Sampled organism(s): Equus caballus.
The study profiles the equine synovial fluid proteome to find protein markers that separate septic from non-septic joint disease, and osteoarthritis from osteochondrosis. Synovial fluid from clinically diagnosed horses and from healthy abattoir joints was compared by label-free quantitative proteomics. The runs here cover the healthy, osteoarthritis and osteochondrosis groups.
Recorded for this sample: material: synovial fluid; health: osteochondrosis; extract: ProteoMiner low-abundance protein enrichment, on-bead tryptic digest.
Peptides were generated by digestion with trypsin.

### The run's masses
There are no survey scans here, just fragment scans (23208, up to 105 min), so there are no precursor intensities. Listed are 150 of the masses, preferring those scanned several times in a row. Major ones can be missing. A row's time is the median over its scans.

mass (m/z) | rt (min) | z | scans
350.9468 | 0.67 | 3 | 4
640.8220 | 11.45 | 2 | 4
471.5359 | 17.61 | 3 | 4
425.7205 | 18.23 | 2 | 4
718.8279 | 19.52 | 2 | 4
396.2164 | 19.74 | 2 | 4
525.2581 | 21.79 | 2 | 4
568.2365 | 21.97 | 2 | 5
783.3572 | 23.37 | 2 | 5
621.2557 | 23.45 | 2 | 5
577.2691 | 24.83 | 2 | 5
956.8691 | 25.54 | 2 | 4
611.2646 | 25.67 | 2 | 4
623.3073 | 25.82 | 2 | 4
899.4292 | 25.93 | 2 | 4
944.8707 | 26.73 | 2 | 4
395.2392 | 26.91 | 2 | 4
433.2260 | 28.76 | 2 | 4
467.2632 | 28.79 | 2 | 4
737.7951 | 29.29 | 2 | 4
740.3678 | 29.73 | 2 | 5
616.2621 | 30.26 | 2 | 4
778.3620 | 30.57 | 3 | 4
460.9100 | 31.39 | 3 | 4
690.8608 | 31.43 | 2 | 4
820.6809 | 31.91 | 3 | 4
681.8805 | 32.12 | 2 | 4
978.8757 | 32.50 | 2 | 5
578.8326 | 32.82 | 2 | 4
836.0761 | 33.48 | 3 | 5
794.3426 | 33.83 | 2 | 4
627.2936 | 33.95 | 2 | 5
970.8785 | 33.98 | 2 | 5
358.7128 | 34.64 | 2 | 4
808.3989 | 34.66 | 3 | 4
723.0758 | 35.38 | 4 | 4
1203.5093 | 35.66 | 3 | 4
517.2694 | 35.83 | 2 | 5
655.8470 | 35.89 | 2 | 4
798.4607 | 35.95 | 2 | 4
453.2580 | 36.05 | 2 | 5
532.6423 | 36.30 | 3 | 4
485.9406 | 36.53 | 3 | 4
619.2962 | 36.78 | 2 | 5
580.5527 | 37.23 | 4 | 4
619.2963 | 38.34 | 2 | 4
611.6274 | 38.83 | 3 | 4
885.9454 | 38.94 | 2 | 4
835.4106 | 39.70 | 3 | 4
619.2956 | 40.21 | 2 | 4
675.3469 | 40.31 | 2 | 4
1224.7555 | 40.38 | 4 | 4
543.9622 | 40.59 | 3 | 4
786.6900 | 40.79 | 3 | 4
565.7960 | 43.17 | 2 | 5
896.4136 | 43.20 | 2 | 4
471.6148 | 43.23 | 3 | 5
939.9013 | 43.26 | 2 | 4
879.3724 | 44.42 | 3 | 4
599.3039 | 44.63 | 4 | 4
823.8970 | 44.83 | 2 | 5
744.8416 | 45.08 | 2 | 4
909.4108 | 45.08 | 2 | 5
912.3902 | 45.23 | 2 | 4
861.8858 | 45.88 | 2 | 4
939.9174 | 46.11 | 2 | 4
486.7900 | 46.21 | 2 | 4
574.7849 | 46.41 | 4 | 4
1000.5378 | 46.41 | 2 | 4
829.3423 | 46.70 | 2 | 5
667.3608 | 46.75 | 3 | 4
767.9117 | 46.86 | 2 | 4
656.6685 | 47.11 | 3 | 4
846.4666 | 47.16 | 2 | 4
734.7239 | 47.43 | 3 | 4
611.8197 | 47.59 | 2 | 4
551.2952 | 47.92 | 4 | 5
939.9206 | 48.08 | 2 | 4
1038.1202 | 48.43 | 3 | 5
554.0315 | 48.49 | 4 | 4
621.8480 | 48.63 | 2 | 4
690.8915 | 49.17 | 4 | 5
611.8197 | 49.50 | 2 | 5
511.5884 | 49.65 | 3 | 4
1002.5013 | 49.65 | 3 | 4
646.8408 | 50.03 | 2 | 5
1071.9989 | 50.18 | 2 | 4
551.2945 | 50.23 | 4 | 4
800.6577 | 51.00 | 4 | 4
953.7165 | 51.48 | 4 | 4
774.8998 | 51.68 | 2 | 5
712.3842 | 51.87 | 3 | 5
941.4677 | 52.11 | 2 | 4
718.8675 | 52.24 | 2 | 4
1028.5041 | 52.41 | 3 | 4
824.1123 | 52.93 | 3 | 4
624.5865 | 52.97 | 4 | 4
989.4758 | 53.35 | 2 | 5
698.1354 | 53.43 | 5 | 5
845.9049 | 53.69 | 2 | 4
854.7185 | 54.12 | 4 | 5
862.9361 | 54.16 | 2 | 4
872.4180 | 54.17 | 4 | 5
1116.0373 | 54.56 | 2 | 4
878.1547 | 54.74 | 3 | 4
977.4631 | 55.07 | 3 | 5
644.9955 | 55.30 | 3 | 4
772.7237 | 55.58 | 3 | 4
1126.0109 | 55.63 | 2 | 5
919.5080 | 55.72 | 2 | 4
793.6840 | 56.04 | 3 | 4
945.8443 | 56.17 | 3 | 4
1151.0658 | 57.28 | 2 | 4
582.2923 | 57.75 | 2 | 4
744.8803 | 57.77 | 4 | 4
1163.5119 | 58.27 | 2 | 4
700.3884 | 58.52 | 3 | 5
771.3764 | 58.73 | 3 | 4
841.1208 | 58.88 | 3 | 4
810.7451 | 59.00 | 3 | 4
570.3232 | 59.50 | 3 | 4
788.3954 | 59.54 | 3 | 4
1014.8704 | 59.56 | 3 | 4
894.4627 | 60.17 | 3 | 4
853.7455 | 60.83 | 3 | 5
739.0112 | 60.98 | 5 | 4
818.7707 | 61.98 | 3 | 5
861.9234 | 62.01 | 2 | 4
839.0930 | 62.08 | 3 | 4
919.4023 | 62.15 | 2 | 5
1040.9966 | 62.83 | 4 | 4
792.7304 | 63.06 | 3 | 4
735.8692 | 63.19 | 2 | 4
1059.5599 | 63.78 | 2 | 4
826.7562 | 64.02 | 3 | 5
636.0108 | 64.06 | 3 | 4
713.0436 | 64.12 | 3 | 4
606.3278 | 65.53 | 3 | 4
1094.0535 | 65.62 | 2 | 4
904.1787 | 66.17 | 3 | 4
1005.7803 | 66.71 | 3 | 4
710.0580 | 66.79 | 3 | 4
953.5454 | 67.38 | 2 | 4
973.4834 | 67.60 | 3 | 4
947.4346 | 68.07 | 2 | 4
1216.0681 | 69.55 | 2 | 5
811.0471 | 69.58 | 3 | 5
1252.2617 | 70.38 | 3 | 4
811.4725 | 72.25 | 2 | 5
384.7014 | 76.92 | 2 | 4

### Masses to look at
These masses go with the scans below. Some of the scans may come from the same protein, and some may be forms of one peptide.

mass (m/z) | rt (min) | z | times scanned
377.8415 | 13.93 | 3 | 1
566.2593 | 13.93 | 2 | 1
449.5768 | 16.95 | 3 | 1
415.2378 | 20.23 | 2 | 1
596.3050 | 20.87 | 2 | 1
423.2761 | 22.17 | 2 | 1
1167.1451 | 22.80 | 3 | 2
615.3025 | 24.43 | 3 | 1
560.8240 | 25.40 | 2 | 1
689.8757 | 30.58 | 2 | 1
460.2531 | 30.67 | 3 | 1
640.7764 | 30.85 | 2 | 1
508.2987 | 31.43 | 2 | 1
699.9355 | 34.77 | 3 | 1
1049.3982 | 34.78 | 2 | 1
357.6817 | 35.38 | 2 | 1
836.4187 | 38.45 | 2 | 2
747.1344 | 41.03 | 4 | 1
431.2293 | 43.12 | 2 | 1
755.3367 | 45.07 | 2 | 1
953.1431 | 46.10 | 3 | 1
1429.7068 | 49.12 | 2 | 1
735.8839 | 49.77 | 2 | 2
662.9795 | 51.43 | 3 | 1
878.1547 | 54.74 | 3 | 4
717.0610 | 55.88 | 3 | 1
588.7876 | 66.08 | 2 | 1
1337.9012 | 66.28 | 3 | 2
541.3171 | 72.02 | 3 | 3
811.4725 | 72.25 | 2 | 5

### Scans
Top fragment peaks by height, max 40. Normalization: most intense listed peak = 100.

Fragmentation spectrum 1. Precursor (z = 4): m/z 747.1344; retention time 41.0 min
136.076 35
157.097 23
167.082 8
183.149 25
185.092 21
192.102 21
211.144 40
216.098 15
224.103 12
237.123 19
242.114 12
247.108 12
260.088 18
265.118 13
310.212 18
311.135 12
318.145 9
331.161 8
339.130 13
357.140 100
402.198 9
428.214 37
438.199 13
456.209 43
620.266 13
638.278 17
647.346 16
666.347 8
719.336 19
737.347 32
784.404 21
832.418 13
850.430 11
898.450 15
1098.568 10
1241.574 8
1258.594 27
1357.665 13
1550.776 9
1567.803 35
Hits:
  YTASSQVLLPSGDVPLVC[Carbamidomethyl]TVNHSNGNKK, probability 0.90
Source protein: Ig mu chain C region (IGHM, A0A3Q2H908)
Identified fragments: 647.346 (y6); 784.404 (y7); 898.450 (y8); 1098.568 (y10); 1258.594 (y11); 1357.665 (y12); 1567.803 (y14); 265.118 (b2); 638.278 (b6); 737.347 (b7); 850.430 (b8); 1241.574 (y11-NH3); 1550.776 (y14-NH3); 247.108 (b2-H2O); 318.145 (b3-H2O); 620.266 (b6-H2O); 719.336 (b7-H2O); 832.418 (b8-H2O); 237.123 (a2); 157.097 (internal PS-CO); 167.082 (internal PS-H2O); 183.149 (internal LP-CO); 185.092 (internal PS); 211.144 (internal LP); 216.098 (internal SQ); 224.103 (internal PSG-H2O); 242.114 (internal PSG); 260.088 (internal SGD); 310.212 (internal VPL); 357.140 (internal PSGD); 402.198 (internal SSQV); 456.209 (internal PSGDV); 136.076 (Y immonium)

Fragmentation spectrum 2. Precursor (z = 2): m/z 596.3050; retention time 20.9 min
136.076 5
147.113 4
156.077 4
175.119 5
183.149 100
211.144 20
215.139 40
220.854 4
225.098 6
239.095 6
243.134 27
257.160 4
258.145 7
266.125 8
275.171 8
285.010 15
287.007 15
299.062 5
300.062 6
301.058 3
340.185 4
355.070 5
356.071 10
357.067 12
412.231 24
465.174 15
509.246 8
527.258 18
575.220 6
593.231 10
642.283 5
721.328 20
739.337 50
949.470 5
Hits:
  IEPIPDN[Deamidated]HQK, probability 0.99
Source protein: Immunoglobulin heavy constant mu (IGHM, A0A3Q2I9S7) (or a close relative)
Identified fragments: 147.113 (y1); 275.171 (y2); 412.231 (y3); 527.258 (y4); 642.283 (y5); 739.337 (y6); 949.470 (y8); 243.134 (b2); 340.185 (b3); 257.160 (y2-H2O); 258.145 (y2-NH3); 509.246 (y4-H2O); 721.328 (y6-H2O); 215.139 (a2); 183.149 (internal PI-CO); 211.144 (internal PI); 266.125 (internal HQ); 465.174 (internal PDN[Deamidated]H); 593.231 (internal PDN[Deamidated]HQ)

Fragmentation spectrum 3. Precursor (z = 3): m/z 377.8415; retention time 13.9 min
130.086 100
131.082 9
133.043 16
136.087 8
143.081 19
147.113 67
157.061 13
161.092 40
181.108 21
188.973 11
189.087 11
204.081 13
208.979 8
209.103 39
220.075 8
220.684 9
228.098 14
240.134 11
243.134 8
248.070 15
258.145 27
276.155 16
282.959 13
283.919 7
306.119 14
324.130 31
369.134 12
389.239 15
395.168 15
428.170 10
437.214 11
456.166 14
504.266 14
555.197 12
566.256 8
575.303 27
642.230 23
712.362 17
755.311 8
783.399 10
Hits:
  TSC[Carbamidomethyl]AHADLEK, probability 0.99
Source protein: Complement C5 (C5, A0A9L0RMF3)
Identified fragments: 147.113 (y1); 276.155 (y2); 389.239 (y3); 504.266 (y4); 575.303 (y5); 712.362 (y6); 783.399 (y7); 189.087 (b2); 130.086 (y1-NH3); 258.145 (y2-H2O); 161.092 (a2); 566.256 (parent++); 181.108 (internal AH-CO); 209.103 (internal AH); 220.075 (internal SC[Carbamidomethyl]-CO); 243.134 (internal LE); 248.070 (internal SC[Carbamidomethyl]); 324.130 (internal HAD); 369.134 (internal C[Carbamidomethyl]AH); 395.168 (internal AHAD); 437.214 (internal HADL); 456.166 (internal SC[Carbamidomethyl]AH); 133.043 (C(cam) immonium)

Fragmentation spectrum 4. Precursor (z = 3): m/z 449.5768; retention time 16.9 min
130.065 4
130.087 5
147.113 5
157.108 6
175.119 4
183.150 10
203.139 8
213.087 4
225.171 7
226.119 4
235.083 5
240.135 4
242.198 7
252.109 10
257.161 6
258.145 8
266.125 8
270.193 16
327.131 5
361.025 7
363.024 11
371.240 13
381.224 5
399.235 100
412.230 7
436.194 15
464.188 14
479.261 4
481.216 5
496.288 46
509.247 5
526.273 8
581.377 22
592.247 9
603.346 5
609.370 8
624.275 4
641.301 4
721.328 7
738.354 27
Hits:
  RIEPIPDNHQK, probability 0.99
Source protein: Immunoglobulin heavy constant mu (IGHM, A0A3Q2I9S7) (or a close relative)
Identified fragments: 147.113 (y1); 412.230 (y3); 526.273 (y4); 641.301 (y5); 738.354 (y6); 270.193 (b2); 399.235 (b3); 496.288 (b4); 609.370 (b5); 130.087 (y1-NH3); 257.161 (y2-H2O); 258.145 (y2-NH3); 509.247 (y4-NH3); 624.275 (y5-NH3); 721.328 (y6-NH3); 381.224 (b3-H2O); 479.261 (b4-NH3); 240.135 (b4-NH3++); 242.198 (a2); 371.240 (a3); 581.377 (a5); 213.087 (internal PD); 252.109 (internal NH); 266.125 (internal HQ); 327.131 (internal PDN); 464.188 (internal PDNH); 592.247 (internal PDNHQ)

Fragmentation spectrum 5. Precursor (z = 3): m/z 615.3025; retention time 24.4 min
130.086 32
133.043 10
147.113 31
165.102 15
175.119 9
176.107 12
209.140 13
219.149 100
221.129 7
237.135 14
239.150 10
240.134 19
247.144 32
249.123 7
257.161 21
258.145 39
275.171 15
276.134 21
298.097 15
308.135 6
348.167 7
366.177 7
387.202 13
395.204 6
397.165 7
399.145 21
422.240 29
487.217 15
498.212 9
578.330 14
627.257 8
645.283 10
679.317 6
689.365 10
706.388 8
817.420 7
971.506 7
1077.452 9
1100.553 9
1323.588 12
Hits:
  VFTC[Carbamidomethyl]HVEHQQGVFQK, probability 0.99
Source protein: Ig mu chain C region (IGHM, A0A3Q2H908)
Identified fragments: 147.113 (y1); 275.171 (y2); 422.240 (y3); 578.330 (y5); 706.388 (y6); 971.506 (y8); 1100.553 (y9); 247.144 (b2); 645.283 (b5); 1323.588 (b11); 130.086 (y1-NH3); 257.161 (y2-H2O); 258.145 (y2-NH3); 689.365 (y6-NH3); 817.420 (y7-NH3); 219.149 (a2); 209.140 (internal HV-CO); 221.129 (internal FT-CO); 237.135 (internal HV); 249.123 (internal FT); 276.134 (internal FQ); 298.097 (internal C[Carbamidomethyl]H); 348.167 (internal HVE-H2O); 366.177 (internal HVE); 397.165 (internal C[Carbamidomethyl]HV); 399.145 (internal TC[Carbamidomethyl]H); 498.212 (internal TC[Carbamidomethyl]HV); 133.043 (C(cam) immonium)

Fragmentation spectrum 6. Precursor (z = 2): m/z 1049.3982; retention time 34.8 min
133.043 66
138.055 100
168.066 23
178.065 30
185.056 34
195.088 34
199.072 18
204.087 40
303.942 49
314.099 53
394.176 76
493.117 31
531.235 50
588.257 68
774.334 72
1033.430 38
Hits:
  DSEC[Carbamidomethyl]C[Carbamidomethyl]GDQLC[Carbamidomethyl]VWGHC[Carbamidomethyl]SK, probability 0.90
Source protein: Dickkopf-related protein 3 (DKK3, F6WE78)
Identified fragments: 394.176 (y3); 531.235 (y4); 588.257 (y5); 774.334 (y6); 1033.430 (y8); 185.056 (b2-H2O); 314.099 (b3-H2O); 195.088 (internal GH); 493.117 (internal C[Carbamidomethyl]C[Carbamidomethyl]GD); 133.043 (C(cam) immonium)

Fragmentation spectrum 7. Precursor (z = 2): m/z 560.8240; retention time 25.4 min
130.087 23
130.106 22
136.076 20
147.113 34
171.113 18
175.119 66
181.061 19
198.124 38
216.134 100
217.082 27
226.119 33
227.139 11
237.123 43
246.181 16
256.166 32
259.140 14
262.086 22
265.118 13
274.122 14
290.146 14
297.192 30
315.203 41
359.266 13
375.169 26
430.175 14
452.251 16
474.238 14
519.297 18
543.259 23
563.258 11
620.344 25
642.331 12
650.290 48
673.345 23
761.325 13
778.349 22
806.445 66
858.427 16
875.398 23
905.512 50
Hits:
  SKVSVTC[Carbamidomethyl]LVK, probability 0.99
Source protein: Immunoglobulin heavy constant mu (IGHM, A0A3Q2I9S7)
Identified fragments: 147.113 (y1); 246.181 (y2); 359.266 (y3); 519.297 (y4); 620.344 (y5); 806.445 (y7); 905.512 (y8); 216.134 (b2); 315.203 (b3); 130.087 (y1-NH3); 198.124 (b2-H2O); 297.192 (b3-H2O); 262.086 (internal TC[Carbamidomethyl]); 274.122 (internal C[Carbamidomethyl]L); 375.169 (internal TC[Carbamidomethyl]L); 474.238 (internal VTC[Carbamidomethyl]L)

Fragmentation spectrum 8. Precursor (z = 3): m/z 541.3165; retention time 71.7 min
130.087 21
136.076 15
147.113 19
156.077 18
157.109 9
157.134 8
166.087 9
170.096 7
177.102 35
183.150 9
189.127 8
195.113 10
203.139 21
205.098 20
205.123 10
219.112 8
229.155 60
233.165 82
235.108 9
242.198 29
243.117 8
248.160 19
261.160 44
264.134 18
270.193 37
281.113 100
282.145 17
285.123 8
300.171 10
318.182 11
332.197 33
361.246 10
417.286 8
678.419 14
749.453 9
Hits:
  IFAIPPSFAGIFLTK, probability 0.99
Source protein: Ig mu chain C region (IGHM, A0A3Q2H908)
Identified fragments: 147.113 (y1); 248.160 (y2); 361.246 (y3); 678.419 (y6); 749.453 (y7); 261.160 (b2); 332.197 (b3); 130.087 (y1-NH3); 233.165 (a2); 264.134 (internal PPS-H2O); 282.145 (internal PPS); 318.182 (internal GIF)

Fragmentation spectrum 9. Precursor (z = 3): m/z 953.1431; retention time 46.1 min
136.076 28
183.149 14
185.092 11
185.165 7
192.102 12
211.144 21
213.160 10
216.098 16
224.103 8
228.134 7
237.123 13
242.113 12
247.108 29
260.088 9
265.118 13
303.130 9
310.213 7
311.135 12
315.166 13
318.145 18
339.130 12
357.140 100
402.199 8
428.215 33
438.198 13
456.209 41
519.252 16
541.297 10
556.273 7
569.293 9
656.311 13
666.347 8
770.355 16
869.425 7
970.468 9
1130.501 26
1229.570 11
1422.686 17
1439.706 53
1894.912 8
Against scan 1, the neutral mass is about 128.10 Da lighter. Recurring here: that scan's b2. Shifted by that mass: that scan's y6 to 519.252 (y5 here), y7 to 656.311 (y6 here), y8 to 770.355 (y7 here), y10 to 970.468 (y9 here), y11 to 1130.501 (y10 here).
Hits:
  YTASSQVLLPSGDVPLVC[Carbamidomethyl]TVNHSNGNK, probability 0.90
Source protein: Ig mu chain C region (IGHM, A0A3Q2H908)
Identified fragments: 519.252 (y5); 656.311 (y6); 770.355 (y7); 869.425 (y8); 970.468 (y9); 1130.501 (y10); 1229.570 (y11); 1439.706 (y13); 1894.912 (y18); 265.118 (b2); 1422.686 (y13-NH3); 247.108 (b2-H2O); 318.145 (b3-H2O); 237.123 (a2); 183.149 (internal LP-CO); 185.092 (internal PS); 185.165 (internal VL-CO); 211.144 (internal LP); 213.160 (internal VL); 216.098 (internal SQ); 224.103 (internal PSG-H2O); 228.134 (internal QV); 242.113 (internal PSG); 260.088 (internal SGD); 303.130 (internal SSQ); 310.213 (internal VPL); 315.166 (internal SQV); 357.140 (internal PSGD); 402.199 (internal SSQV); 456.209 (internal PSGDV); 136.076 (Y immonium)

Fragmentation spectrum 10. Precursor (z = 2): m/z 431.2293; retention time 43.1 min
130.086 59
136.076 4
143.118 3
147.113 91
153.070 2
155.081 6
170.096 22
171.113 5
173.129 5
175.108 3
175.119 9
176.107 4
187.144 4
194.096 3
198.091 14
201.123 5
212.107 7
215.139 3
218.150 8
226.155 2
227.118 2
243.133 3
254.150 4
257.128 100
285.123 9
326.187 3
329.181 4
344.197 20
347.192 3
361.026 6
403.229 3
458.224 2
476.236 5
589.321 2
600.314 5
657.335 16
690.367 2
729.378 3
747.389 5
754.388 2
Hits: unknown

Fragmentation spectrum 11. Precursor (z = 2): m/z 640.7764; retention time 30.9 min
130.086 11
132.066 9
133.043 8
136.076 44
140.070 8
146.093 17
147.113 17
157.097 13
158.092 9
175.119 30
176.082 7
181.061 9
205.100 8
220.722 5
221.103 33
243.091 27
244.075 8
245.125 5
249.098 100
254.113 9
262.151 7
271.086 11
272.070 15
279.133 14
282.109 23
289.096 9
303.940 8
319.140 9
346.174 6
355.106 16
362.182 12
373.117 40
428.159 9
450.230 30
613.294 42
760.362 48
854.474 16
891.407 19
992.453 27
Hits:
  QC[Carbamidomethyl]TMFYSTSR, probability 0.99
Source protein: Complement C5 (C5, A0A9L0RMF3)
Identified fragments: 175.119 (y1); 262.151 (y2); 450.230 (y4); 613.294 (y5); 760.362 (y6); 891.407 (y7); 992.453 (y8); 289.096 (b2); 158.092 (y1-NH3); 245.125 (y2-NH3); 346.174 (y3-NH3); 271.086 (b2-H2O); 272.070 (b2-NH3); 373.117 (b3-NH3); 133.043 (C(cam) immonium); 136.076 (Y immonium)

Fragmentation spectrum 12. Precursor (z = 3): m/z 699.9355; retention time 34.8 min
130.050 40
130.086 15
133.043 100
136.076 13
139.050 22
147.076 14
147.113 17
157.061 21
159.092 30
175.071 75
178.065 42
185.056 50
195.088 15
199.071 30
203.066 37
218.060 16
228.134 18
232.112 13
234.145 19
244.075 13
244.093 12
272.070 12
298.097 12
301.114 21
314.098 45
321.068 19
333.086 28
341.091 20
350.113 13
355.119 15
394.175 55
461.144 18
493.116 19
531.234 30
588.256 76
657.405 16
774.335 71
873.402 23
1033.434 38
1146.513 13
Same neutral mass as scan 6, in a different charge state and at about the same time. Recurring here: that scan's y3, y4, y5, y6 and y8.
Hits:
  DSEC[Carbamidomethyl]C[Carbamidomethyl]GDQLC[Carbamidomethyl]VWGHC[Carbamidomethyl]SK, probability 0.99
Source protein: Dickkopf-related protein 3 (DKK3, F6WE78)
Identified fragments: 147.113 (y1); 234.145 (y2); 394.175 (y3); 531.234 (y4); 588.256 (y5); 774.335 (y6); 873.402 (y7); 1033.434 (y8); 1146.513 (y9); 203.066 (b2); 130.086 (y1-NH3); 185.056 (b2-H2O); 314.098 (b3-H2O); 175.071 (a2); 195.088 (internal GH); 218.060 (internal C[Carbamidomethyl]G); 244.093 (internal DQ); 298.097 (internal HC[Carbamidomethyl]); 301.114 (internal GDQ); 321.068 (internal C[Carbamidomethyl]C[Carbamidomethyl]); 333.086 (internal C[Carbamidomethyl]GD); 355.119 (internal GHC[Carbamidomethyl]); 461.144 (internal C[Carbamidomethyl]GDQ); 493.116 (internal C[Carbamidomethyl]C[Carbamidomethyl]GD); 133.043 (C(cam) immonium); 159.092 (W immonium)

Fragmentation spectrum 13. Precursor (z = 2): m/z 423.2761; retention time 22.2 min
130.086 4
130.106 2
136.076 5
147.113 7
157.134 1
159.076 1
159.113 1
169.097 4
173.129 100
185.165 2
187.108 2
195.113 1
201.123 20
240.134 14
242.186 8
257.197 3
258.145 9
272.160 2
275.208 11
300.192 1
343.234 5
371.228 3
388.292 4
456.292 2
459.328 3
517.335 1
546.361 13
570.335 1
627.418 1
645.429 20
Hits:
  SIVSALKK, probability 0.95
Source protein: Complement C5 (C5, A0A9L0RMF3)
Identified fragments: 147.113 (y1); 275.208 (y2); 388.292 (y3); 459.328 (y4); 546.361 (y5); 645.429 (y6); 201.123 (b2); 300.192 (b3); 130.086 (y1-NH3); 257.197 (y2-H2O); 627.418 (y6-H2O); 173.129 (a2); 159.076 (internal SA); 159.113 (internal VS-CO); 169.097 (internal VS-H2O); 187.108 (internal VS); 240.134 (internal VSA-H2O); 242.186 (internal LK); 258.145 (internal VSA); 272.160 (internal SAL); 371.228 (internal IVSA)

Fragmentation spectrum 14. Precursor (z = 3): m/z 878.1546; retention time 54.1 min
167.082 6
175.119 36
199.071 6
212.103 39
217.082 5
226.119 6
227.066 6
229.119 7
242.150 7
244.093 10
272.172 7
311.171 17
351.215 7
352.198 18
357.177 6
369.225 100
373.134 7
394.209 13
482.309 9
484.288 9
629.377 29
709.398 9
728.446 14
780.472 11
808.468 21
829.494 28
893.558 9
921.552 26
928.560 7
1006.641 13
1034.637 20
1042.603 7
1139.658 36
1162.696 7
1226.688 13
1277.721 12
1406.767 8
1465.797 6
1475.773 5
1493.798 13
Hits:
  VEVRPQVLIQDESPNVTVFIPPR, probability 0.99
Source protein: Ig mu chain C region (IGHM, A0A3Q2H908)
Identified fragments: 175.119 (y1); 272.172 (y2); 369.225 (y3); 482.309 (y4); 629.377 (y5); 728.446 (y6); 829.494 (y7); 928.560 (y8); 1042.603 (y9); 1139.658 (y10); 1226.688 (y11); 229.119 (b2); 484.288 (b4); 709.398 (b6); 808.468 (b7); 921.552 (b8); 1034.637 (b9); 1162.696 (b10); 1277.721 (b11); 1406.767 (b12); 1493.798 (b13); 351.215 (y3-H2O); 352.198 (y3-NH3); 1475.773 (b13-H2O); 780.472 (a7); 893.558 (a8); 1006.641 (a9); 1465.797 (a13); 199.071 (internal ES-H2O); 212.103 (internal PN); 217.082 (internal ES); 226.119 (internal PQ); 242.150 (internal IQ); 244.093 (internal QD); 311.171 (internal PNV); 357.177 (internal IQD); 373.134 (internal QDE)

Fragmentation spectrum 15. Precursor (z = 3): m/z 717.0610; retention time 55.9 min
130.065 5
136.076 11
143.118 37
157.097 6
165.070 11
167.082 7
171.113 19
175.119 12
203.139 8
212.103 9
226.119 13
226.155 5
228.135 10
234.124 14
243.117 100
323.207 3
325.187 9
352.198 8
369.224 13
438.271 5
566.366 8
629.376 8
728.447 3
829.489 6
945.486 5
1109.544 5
Against scan 14, this peptide measures about 483.28 Da lighter. Recurring here: that scan's y1, y3, y5, y6 and y7. Moved by the same mass: scan 14's b6 to 226.119 (b2 here), b7 to 325.187 (b3 here), b8 to 438.271 (b4 here).
Hits:
  PQVLIQDESPNVTVFIPPR, probability 0.90
Source protein: Ig mu chain C region (IGHM, A0A3Q2H908)
Identified fragments: 175.119 (y1); 369.224 (y3); 629.376 (y5); 728.447 (y6); 829.489 (y7); 226.119 (b2); 325.187 (b3); 438.271 (b4); 352.198 (y3-NH3)

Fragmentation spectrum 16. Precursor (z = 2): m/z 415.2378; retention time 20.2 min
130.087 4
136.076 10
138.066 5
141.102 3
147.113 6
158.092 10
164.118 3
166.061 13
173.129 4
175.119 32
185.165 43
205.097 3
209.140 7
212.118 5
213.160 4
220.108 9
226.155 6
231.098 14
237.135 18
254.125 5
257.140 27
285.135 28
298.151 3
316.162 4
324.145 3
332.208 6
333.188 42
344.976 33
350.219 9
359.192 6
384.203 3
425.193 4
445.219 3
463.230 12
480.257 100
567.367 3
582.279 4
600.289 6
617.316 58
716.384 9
Hits:
  IVHFGTR, probability 0.99
Source protein: Complement C5 (C5, A0A9L0RMF3)
Identified fragments: 175.119 (y1); 333.188 (y3); 480.257 (y4); 617.316 (y5); 716.384 (y6); 213.160 (b2); 350.219 (b3); 158.092 (y1-NH3); 316.162 (y3-NH3); 463.230 (y4-NH3); 600.289 (y5-NH3); 332.208 (b3-H2O); 185.165 (a2); 205.097 (internal FG); 209.140 (internal VH-CO); 237.135 (internal VH); 257.140 (internal HF-CO); 285.135 (internal HF); 384.203 (internal VHF)

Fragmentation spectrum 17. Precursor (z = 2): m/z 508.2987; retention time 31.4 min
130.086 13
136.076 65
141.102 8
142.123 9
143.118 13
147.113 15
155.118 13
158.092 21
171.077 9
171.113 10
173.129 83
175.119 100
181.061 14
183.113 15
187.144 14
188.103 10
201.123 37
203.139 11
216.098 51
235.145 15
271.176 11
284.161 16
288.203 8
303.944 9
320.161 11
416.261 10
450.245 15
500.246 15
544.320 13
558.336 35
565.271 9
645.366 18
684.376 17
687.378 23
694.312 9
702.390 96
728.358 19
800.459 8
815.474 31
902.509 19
Hits:
  LSIGTQQIR, probability 0.99
Source protein: Collagen alpha-3(VI) chain (COL6A3, A0A5F5PTP6)
Identified fragments: 175.119 (y1); 288.203 (y2); 416.261 (y3); 544.320 (y4); 645.366 (y5); 702.390 (y6); 815.474 (y7); 902.509 (y8); 201.123 (b2); 158.092 (y1-NH3); 271.176 (y2-NH3); 684.376 (y6-H2O); 183.113 (b2-H2O); 173.129 (a2); 143.118 (internal IG-CO); 171.113 (internal IG)

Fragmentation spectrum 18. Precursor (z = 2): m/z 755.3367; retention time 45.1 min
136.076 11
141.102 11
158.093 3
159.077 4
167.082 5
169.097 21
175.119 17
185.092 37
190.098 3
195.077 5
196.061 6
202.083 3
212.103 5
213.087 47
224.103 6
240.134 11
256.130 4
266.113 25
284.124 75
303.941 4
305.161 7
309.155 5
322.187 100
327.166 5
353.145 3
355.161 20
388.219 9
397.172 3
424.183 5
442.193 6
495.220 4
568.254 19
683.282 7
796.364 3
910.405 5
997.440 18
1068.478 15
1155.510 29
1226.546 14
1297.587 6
Hits:
  DPAASASNLDMDFR, probability 0.99
Source protein: Phospholipid transfer protein (PLTP, F7CR03)
Identified fragments: 175.119 (y1); 322.187 (y2); 568.254 (y4); 683.282 (y5); 796.364 (y6); 910.405 (y7); 997.440 (y8); 1068.478 (y9); 1155.510 (y10); 1226.546 (y11); 1297.587 (y12); 213.087 (b2); 284.124 (b3); 355.161 (b4); 442.193 (b5); 158.093 (y1-NH3); 305.161 (y2-NH3); 195.077 (b2-H2O); 266.113 (b3-H2O); 424.183 (b5-H2O); 495.220 (b6-H2O); 185.092 (a2); 256.130 (a3); 327.166 (a4); 141.102 (internal PA-CO); 159.077 (internal AS); 169.097 (internal PA); 202.083 (internal SN); 240.134 (internal PAA)

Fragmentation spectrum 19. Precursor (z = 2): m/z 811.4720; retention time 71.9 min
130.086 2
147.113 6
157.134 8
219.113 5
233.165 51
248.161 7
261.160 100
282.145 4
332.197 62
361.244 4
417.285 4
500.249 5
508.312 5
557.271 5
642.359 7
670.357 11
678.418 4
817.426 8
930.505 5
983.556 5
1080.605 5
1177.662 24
Same neutral mass as scan 8, in a different charge state and at about the same time. Shared peaks include scan 8's b2, b3, y1, y2, y3 and y6.
Hits:
  IFAIPPSFAGIFLTK, probability 0.99
Source protein: Ig mu chain C region (IGHM, A0A3Q2H908)
Identified fragments: 147.113 (y1); 248.161 (y2); 361.244 (y3); 508.312 (y4); 678.418 (y6); 983.556 (y9); 1080.605 (y10); 1177.662 (y11); 261.160 (b2); 332.197 (b3); 130.086 (y1-NH3); 233.165 (a2); 219.113 (internal FA); 282.145 (internal PPS); 500.249 (internal PPSFA); 557.271 (internal PPSFAG)

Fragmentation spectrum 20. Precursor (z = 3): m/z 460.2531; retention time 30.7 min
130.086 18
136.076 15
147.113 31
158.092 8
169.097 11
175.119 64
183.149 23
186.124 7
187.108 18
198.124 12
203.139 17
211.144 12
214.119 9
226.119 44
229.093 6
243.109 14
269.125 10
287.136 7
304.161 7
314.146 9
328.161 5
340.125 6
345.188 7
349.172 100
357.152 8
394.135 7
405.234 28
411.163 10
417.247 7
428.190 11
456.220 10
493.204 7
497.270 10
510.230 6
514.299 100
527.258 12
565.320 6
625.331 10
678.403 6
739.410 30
Hits:
  VNNQALPQPIER, probability 0.99
Source protein: Immunoglobulin heavy constant mu (IGHM, A0A3Q2I9S7)
Identified fragments: 175.119 (y1); 304.161 (y2); 417.247 (y3); 514.299 (y4); 739.410 (y6); 214.119 (b2); 328.161 (b3); 456.220 (b4); 527.258 (b5); 158.092 (y1-NH3); 287.136 (y2-NH3); 497.270 (y4-NH3); 625.331 (y5-NH3); 510.230 (b5-NH3); 186.124 (a2); 183.149 (internal LP-CO); 198.124 (internal PQ-CO); 211.144 (internal LP); 226.119 (internal PQ); 229.093 (internal NN); 243.109 (internal NQ); 314.146 (internal NQA); 357.152 (internal NNQ); 428.190 (internal NNQA)

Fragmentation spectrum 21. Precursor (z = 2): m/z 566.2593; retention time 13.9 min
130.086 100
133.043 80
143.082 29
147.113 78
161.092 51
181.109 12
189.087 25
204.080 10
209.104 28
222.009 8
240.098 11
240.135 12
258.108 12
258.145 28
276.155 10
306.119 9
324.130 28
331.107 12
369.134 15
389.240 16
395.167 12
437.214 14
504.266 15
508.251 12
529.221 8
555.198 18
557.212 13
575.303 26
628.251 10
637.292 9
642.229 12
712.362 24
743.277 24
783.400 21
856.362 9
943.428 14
Same neutral mass as scan 3, in a different charge state and at about the same time. The peaks in common include scan 3's b2, y1, y2, y3, y4, y5, y6 and y7.
Hits:
  TSC[Carbamidomethyl]AHADLEK, probability 0.99
Source protein: Complement C5 (C5, A0A9L0RMF3)
Identified fragments: 147.113 (y1); 276.155 (y2); 389.240 (y3); 504.266 (y4); 575.303 (y5); 712.362 (y6); 783.400 (y7); 943.428 (y8); 189.087 (b2); 557.212 (b5); 628.251 (b6); 743.277 (b7); 856.362 (b8); 130.086 (y1-NH3); 258.145 (y2-H2O); 331.107 (b3-H2O); 161.092 (a2); 529.221 (a5); 181.109 (internal AH-CO); 209.104 (internal AH); 324.130 (internal HAD); 369.134 (internal C[Carbamidomethyl]AH); 395.167 (internal AHAD); 437.214 (internal HADL); 133.043 (C(cam) immonium)

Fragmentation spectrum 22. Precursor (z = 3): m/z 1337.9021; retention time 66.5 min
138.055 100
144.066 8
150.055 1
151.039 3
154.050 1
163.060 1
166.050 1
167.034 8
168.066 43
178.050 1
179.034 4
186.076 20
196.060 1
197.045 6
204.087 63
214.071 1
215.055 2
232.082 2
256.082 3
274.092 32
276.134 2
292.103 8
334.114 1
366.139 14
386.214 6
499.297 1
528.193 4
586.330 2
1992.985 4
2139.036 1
Hits:
  GAFFPLAEAN[Glycan:HexNAc4Hex6Fuc1NeuAc1]WSLPNR, probability 0.90
Source protein: Phospholipid transfer protein (PLTP, F7CR03)
Identified fragments: 386.214 (y3); 499.297 (y4); 586.330 (y5); 276.134 (b3); 138.055 (oxonium HexNAc fragment); 144.066 (oxonium HexNAc fragment); 168.066 (oxonium HexNAc-2H2O); 186.076 (oxonium HexNAc-H2O); 204.087 (oxonium HexNAc); 274.092 (oxonium NeuAc-H2O); 292.103 (oxonium NeuAc); 366.139 (oxonium HexHexNAc); 528.193 (oxonium Hex2HexNAc); 1992.985 (Y1); 2139.036 (Y1+Fuc)

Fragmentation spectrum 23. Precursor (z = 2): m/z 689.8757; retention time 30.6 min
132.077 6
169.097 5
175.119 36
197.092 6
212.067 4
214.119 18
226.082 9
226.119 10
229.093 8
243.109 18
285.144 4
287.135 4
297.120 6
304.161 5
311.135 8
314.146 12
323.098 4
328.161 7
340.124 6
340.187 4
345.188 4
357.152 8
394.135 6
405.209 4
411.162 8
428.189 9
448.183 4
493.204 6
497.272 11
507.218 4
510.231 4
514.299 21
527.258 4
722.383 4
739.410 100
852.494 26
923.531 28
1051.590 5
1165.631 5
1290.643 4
The same neutral mass as scan 20, in a different charge state and at about the same time. Shared peaks include scan 20's b2, b3, b5, y1, y2, y4 and y6.
Hits:
  VNNQALPQPIER, probability 0.99
Source protein: Immunoglobulin heavy constant mu (IGHM, A0A3Q2I9S7)
Identified fragments: 175.119 (y1); 304.161 (y2); 514.299 (y4); 739.410 (y6); 852.494 (y7); 923.531 (y8); 1051.590 (y9); 1165.631 (y10); 214.119 (b2); 328.161 (b3); 527.258 (b5); 287.135 (y2-NH3); 497.272 (y4-NH3); 722.383 (y6-NH3); 197.092 (b2-NH3); 311.135 (b3-NH3); 510.231 (b5-NH3); 226.119 (internal PQ); 229.093 (internal NN); 243.109 (internal NQ); 314.146 (internal NQA); 340.187 (internal PIE); 357.152 (internal NNQ); 428.189 (internal NNQA)

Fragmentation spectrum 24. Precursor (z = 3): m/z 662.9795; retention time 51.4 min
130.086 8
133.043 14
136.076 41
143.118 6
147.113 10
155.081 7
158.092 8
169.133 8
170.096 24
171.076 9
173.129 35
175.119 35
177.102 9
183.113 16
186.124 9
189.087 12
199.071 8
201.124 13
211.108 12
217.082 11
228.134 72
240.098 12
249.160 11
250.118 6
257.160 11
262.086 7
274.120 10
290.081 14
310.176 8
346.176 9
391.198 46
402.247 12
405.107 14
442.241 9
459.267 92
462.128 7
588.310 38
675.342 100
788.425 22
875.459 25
Hits:
  LNYIC[Carbamidomethyl]EDGFSLSEGGGIR, probability 0.75
Identified fragments: 175.119 (y1); 402.247 (y4); 459.267 (y5); 588.310 (y6); 675.342 (y7); 788.425 (y8); 875.459 (y9); 228.134 (b2); 391.198 (b3); 158.092 (y1-NH3); 442.241 (y5-NH3); 211.108 (b2-NH3); 173.129 (internal SL-CO); 183.113 (internal SL-H2O); 189.087 (internal SE-CO); 199.071 (internal SE-H2O); 201.124 (internal SL); 217.082 (internal SE); 262.086 (internal C[Carbamidomethyl]E-CO); 274.120 (internal IC[Carbamidomethyl]); 290.081 (internal C[Carbamidomethyl]E); 405.107 (internal C[Carbamidomethyl]ED); 462.128 (internal C[Carbamidomethyl]EDG); 133.043 (C(cam) immonium); 136.076 (Y immonium)

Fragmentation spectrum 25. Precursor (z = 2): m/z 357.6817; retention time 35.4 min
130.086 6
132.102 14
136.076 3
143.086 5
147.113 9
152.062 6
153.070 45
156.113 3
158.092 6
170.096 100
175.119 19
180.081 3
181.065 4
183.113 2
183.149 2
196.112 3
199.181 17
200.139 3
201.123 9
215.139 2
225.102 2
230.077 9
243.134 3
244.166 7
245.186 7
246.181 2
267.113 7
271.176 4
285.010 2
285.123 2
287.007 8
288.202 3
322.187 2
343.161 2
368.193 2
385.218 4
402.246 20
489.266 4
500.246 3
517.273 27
Hits: unassigned

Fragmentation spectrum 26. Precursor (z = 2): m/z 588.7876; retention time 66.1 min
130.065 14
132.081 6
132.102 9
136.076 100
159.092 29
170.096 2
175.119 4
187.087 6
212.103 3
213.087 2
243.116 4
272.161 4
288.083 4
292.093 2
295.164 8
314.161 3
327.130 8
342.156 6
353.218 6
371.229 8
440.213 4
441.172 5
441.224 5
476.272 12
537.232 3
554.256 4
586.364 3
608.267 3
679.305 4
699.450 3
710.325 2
Hits:
  NPDNIAAWYL, probability 0.99
Source protein: Coagulation factor V (F5, F7DZ01)
Identified fragments: 132.102 (y1); 295.164 (y2); 212.103 (b2); 327.130 (b3); 441.172 (b4); 554.256 (b5); 537.232 (b5-NH3); 608.267 (b6-NH3); 679.305 (b7-NH3); 213.087 (internal PD); 440.213 (internal PDNI); 136.076 (Y immonium); 159.092 (W immonium)

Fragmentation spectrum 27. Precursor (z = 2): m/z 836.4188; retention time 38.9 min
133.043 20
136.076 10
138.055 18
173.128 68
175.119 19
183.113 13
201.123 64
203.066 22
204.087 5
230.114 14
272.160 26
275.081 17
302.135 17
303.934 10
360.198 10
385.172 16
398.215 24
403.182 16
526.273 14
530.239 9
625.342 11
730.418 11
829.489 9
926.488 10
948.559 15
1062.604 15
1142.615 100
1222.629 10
Hits: unknown

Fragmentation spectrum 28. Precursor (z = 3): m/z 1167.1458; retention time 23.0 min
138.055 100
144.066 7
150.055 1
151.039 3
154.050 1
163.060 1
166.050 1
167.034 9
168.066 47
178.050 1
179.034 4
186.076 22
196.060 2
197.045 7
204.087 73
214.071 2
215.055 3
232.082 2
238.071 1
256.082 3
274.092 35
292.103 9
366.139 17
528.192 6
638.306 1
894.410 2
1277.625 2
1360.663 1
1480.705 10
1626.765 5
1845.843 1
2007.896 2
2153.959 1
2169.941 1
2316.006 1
Hits: unidentified

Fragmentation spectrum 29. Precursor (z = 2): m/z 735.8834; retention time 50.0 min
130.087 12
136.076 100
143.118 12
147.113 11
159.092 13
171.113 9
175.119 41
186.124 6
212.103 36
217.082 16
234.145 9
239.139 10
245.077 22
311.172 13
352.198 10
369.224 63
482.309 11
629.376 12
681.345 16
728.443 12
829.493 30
Compared with scan 15, this peptide measures about 678.41 Da lighter. Shared peaks include scan 15's y1, y3, y5, y6 and y7.
Hits:
  DESPNVTVFIPPR, probability 0.99
Source protein: Ig mu chain C region (IGHM, A0A3Q2H908)
Identified fragments: 175.119 (y1); 369.224 (y3); 482.309 (y4); 629.376 (y5); 728.443 (y6); 829.493 (y7); 245.077 (b2); 352.198 (y3-NH3); 217.082 (a2); 212.103 (internal PN); 311.172 (internal PNV)

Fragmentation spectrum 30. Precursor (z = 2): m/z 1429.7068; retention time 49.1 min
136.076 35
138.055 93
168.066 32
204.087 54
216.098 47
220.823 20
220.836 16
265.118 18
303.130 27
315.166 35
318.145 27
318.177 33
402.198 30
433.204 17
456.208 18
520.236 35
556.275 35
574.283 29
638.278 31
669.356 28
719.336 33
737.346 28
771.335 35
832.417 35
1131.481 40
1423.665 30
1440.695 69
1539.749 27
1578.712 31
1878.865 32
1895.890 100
Compared with scan 9, the neutral mass is about 0.99 Da heavier. The peaks in common include scan 9's b2. Moved by the same mass: that scan's y5 to 520.236, y7 to 771.335, y10 to 1131.481, y13 to 1440.695, y18 to 1895.890.
Hits:
  YTASSQVLLPSGDVPLVC[Carbamidomethyl]TVNHSN[Deamidated]GNK, probability 0.85
Source protein: Ig mu chain C region (IGHM, A0A3Q2H908)
Identified fragments: 318.177 (y3); 433.204 (y4); 520.236 (y5); 771.335 (y7); 1131.481 (y10); 1440.695 (y13); 1539.749 (y14); 1895.890 (y18); 265.118 (b2); 638.278 (b6); 737.346 (b7); 1423.665 (y13-NH3); 1878.865 (y18-NH3); 318.145 (b3-H2O); 719.336 (b7-H2O); 832.417 (b8-H2O); 216.098 (internal SQ); 303.130 (internal SSQ); 315.166 (internal SQV); 402.198 (internal SSQV); 456.208 (internal PSGDV); 136.076 (Y immonium)

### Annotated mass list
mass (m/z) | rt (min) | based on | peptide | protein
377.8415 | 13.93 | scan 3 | TSC[Carbamidomethyl]AHADLEK | Complement C5 (A0A9L0RMF3)
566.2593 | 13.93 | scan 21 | TSC[Carbamidomethyl]AHADLEK | Complement C5 (A0A9L0RMF3)
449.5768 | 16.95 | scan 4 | RIEPIPDNHQK | IGHM (or a close relative)
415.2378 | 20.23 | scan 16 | IVHFGTR | Complement C5 (A0A9L0RMF3)
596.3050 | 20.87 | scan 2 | IEPIPDN[Deamidated]HQK | IGHM (or a close relative)
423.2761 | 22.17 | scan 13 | SIVSALKK | Complement C5 (A0A9L0RMF3)
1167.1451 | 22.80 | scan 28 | unassigned | -
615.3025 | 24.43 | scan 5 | VFTC[Carbamidomethyl]HVEHQQGVFQK | IGHM
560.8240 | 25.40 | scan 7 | SKVSVTC[Carbamidomethyl]LVK | IGHM
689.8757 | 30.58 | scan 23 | VNNQALPQPIER | IGHM
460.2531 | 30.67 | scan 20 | VNNQALPQPIER | IGHM
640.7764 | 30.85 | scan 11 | QC[Carbamidomethyl]TMFYSTSR | Complement C5 (A0A9L0RMF3)
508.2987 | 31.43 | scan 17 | LSIGTQQIR | COL6A3
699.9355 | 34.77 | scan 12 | DSEC[Carbamidomethyl]C[Carbamidomethyl]GDQLC[Carbamidomethyl]VWGHC[Carbamidomethyl]SK | DKK3
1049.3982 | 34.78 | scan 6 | DSEC[Carbamidomethyl]C[Carbamidomethyl]GDQLC[Carbamidomethyl]VWGHC[Carbamidomethyl]SK | DKK3
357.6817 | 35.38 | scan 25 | unassigned | -
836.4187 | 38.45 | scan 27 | unassigned | -
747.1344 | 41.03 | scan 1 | YTASSQVLLPSGDVPLVC[Carbamidomethyl]TVNHSNGNKK | IGHM
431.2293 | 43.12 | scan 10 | unassigned | -
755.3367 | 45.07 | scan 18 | DPAASASNLDMDFR | PLTP
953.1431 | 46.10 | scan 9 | YTASSQVLLPSGDVPLVC[Carbamidomethyl]TVNHSNGNK | IGHM
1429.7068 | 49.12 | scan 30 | YTASSQVLLPSGDVPLVC[Carbamidomethyl]TVNHSN[Deamidated]GNK | IGHM
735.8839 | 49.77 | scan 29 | DESPNVTVFIPPR | IGHM
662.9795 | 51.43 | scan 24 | LNYIC[Carbamidomethyl]EDGFSLSEGGGIR (uncertain) | -
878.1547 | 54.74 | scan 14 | VEVRPQVLIQDESPNVTVFIPPR | IGHM
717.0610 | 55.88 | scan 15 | PQVLIQDESPNVTVFIPPR | IGHM
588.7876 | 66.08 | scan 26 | NPDNIAAWYL | Coagulation factor V (F7DZ01)
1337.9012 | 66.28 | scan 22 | GAFFPLAEAN[Glycan:HexNAc4Hex6Fuc1NeuAc1]WSLPNR | PLTP
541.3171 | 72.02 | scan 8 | IFAIPPSFAGIFLTK | IGHM
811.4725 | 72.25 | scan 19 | IFAIPPSFAGIFLTK | IGHM

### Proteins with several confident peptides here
- Scans 1, 5, 8, 9, 14, 15, 19, 29 and 30: 7 peptides of Ig mu chain C region (IGHM, A0A3Q2H908). These scans cover residues 196-246, 321-335 and 351-365 of its 601 residues.
- Scans 2, 4, 7, 20 and 23: 4 peptides of Immunoglobulin heavy constant mu (IGHM, A0A3Q2I9S7). These scans cover residues 125-135, 239-250 and 277-286 of its 453 residues. 2 of the peptides could also come from a close relative.
- Scans 3, 11, 13, 16 and 21: 4 peptides of Complement C5 (C5, A0A9L0RMF3). These scans cover residues 509-515, 1207-1214, 1504-1513 and 1604-1613 of its 1679 residues.
- Scans 18 and 22: 2 peptides of Phospholipid transfer protein (PLTP, F7CR03). These scans cover residues 273-302 of its 547 residues.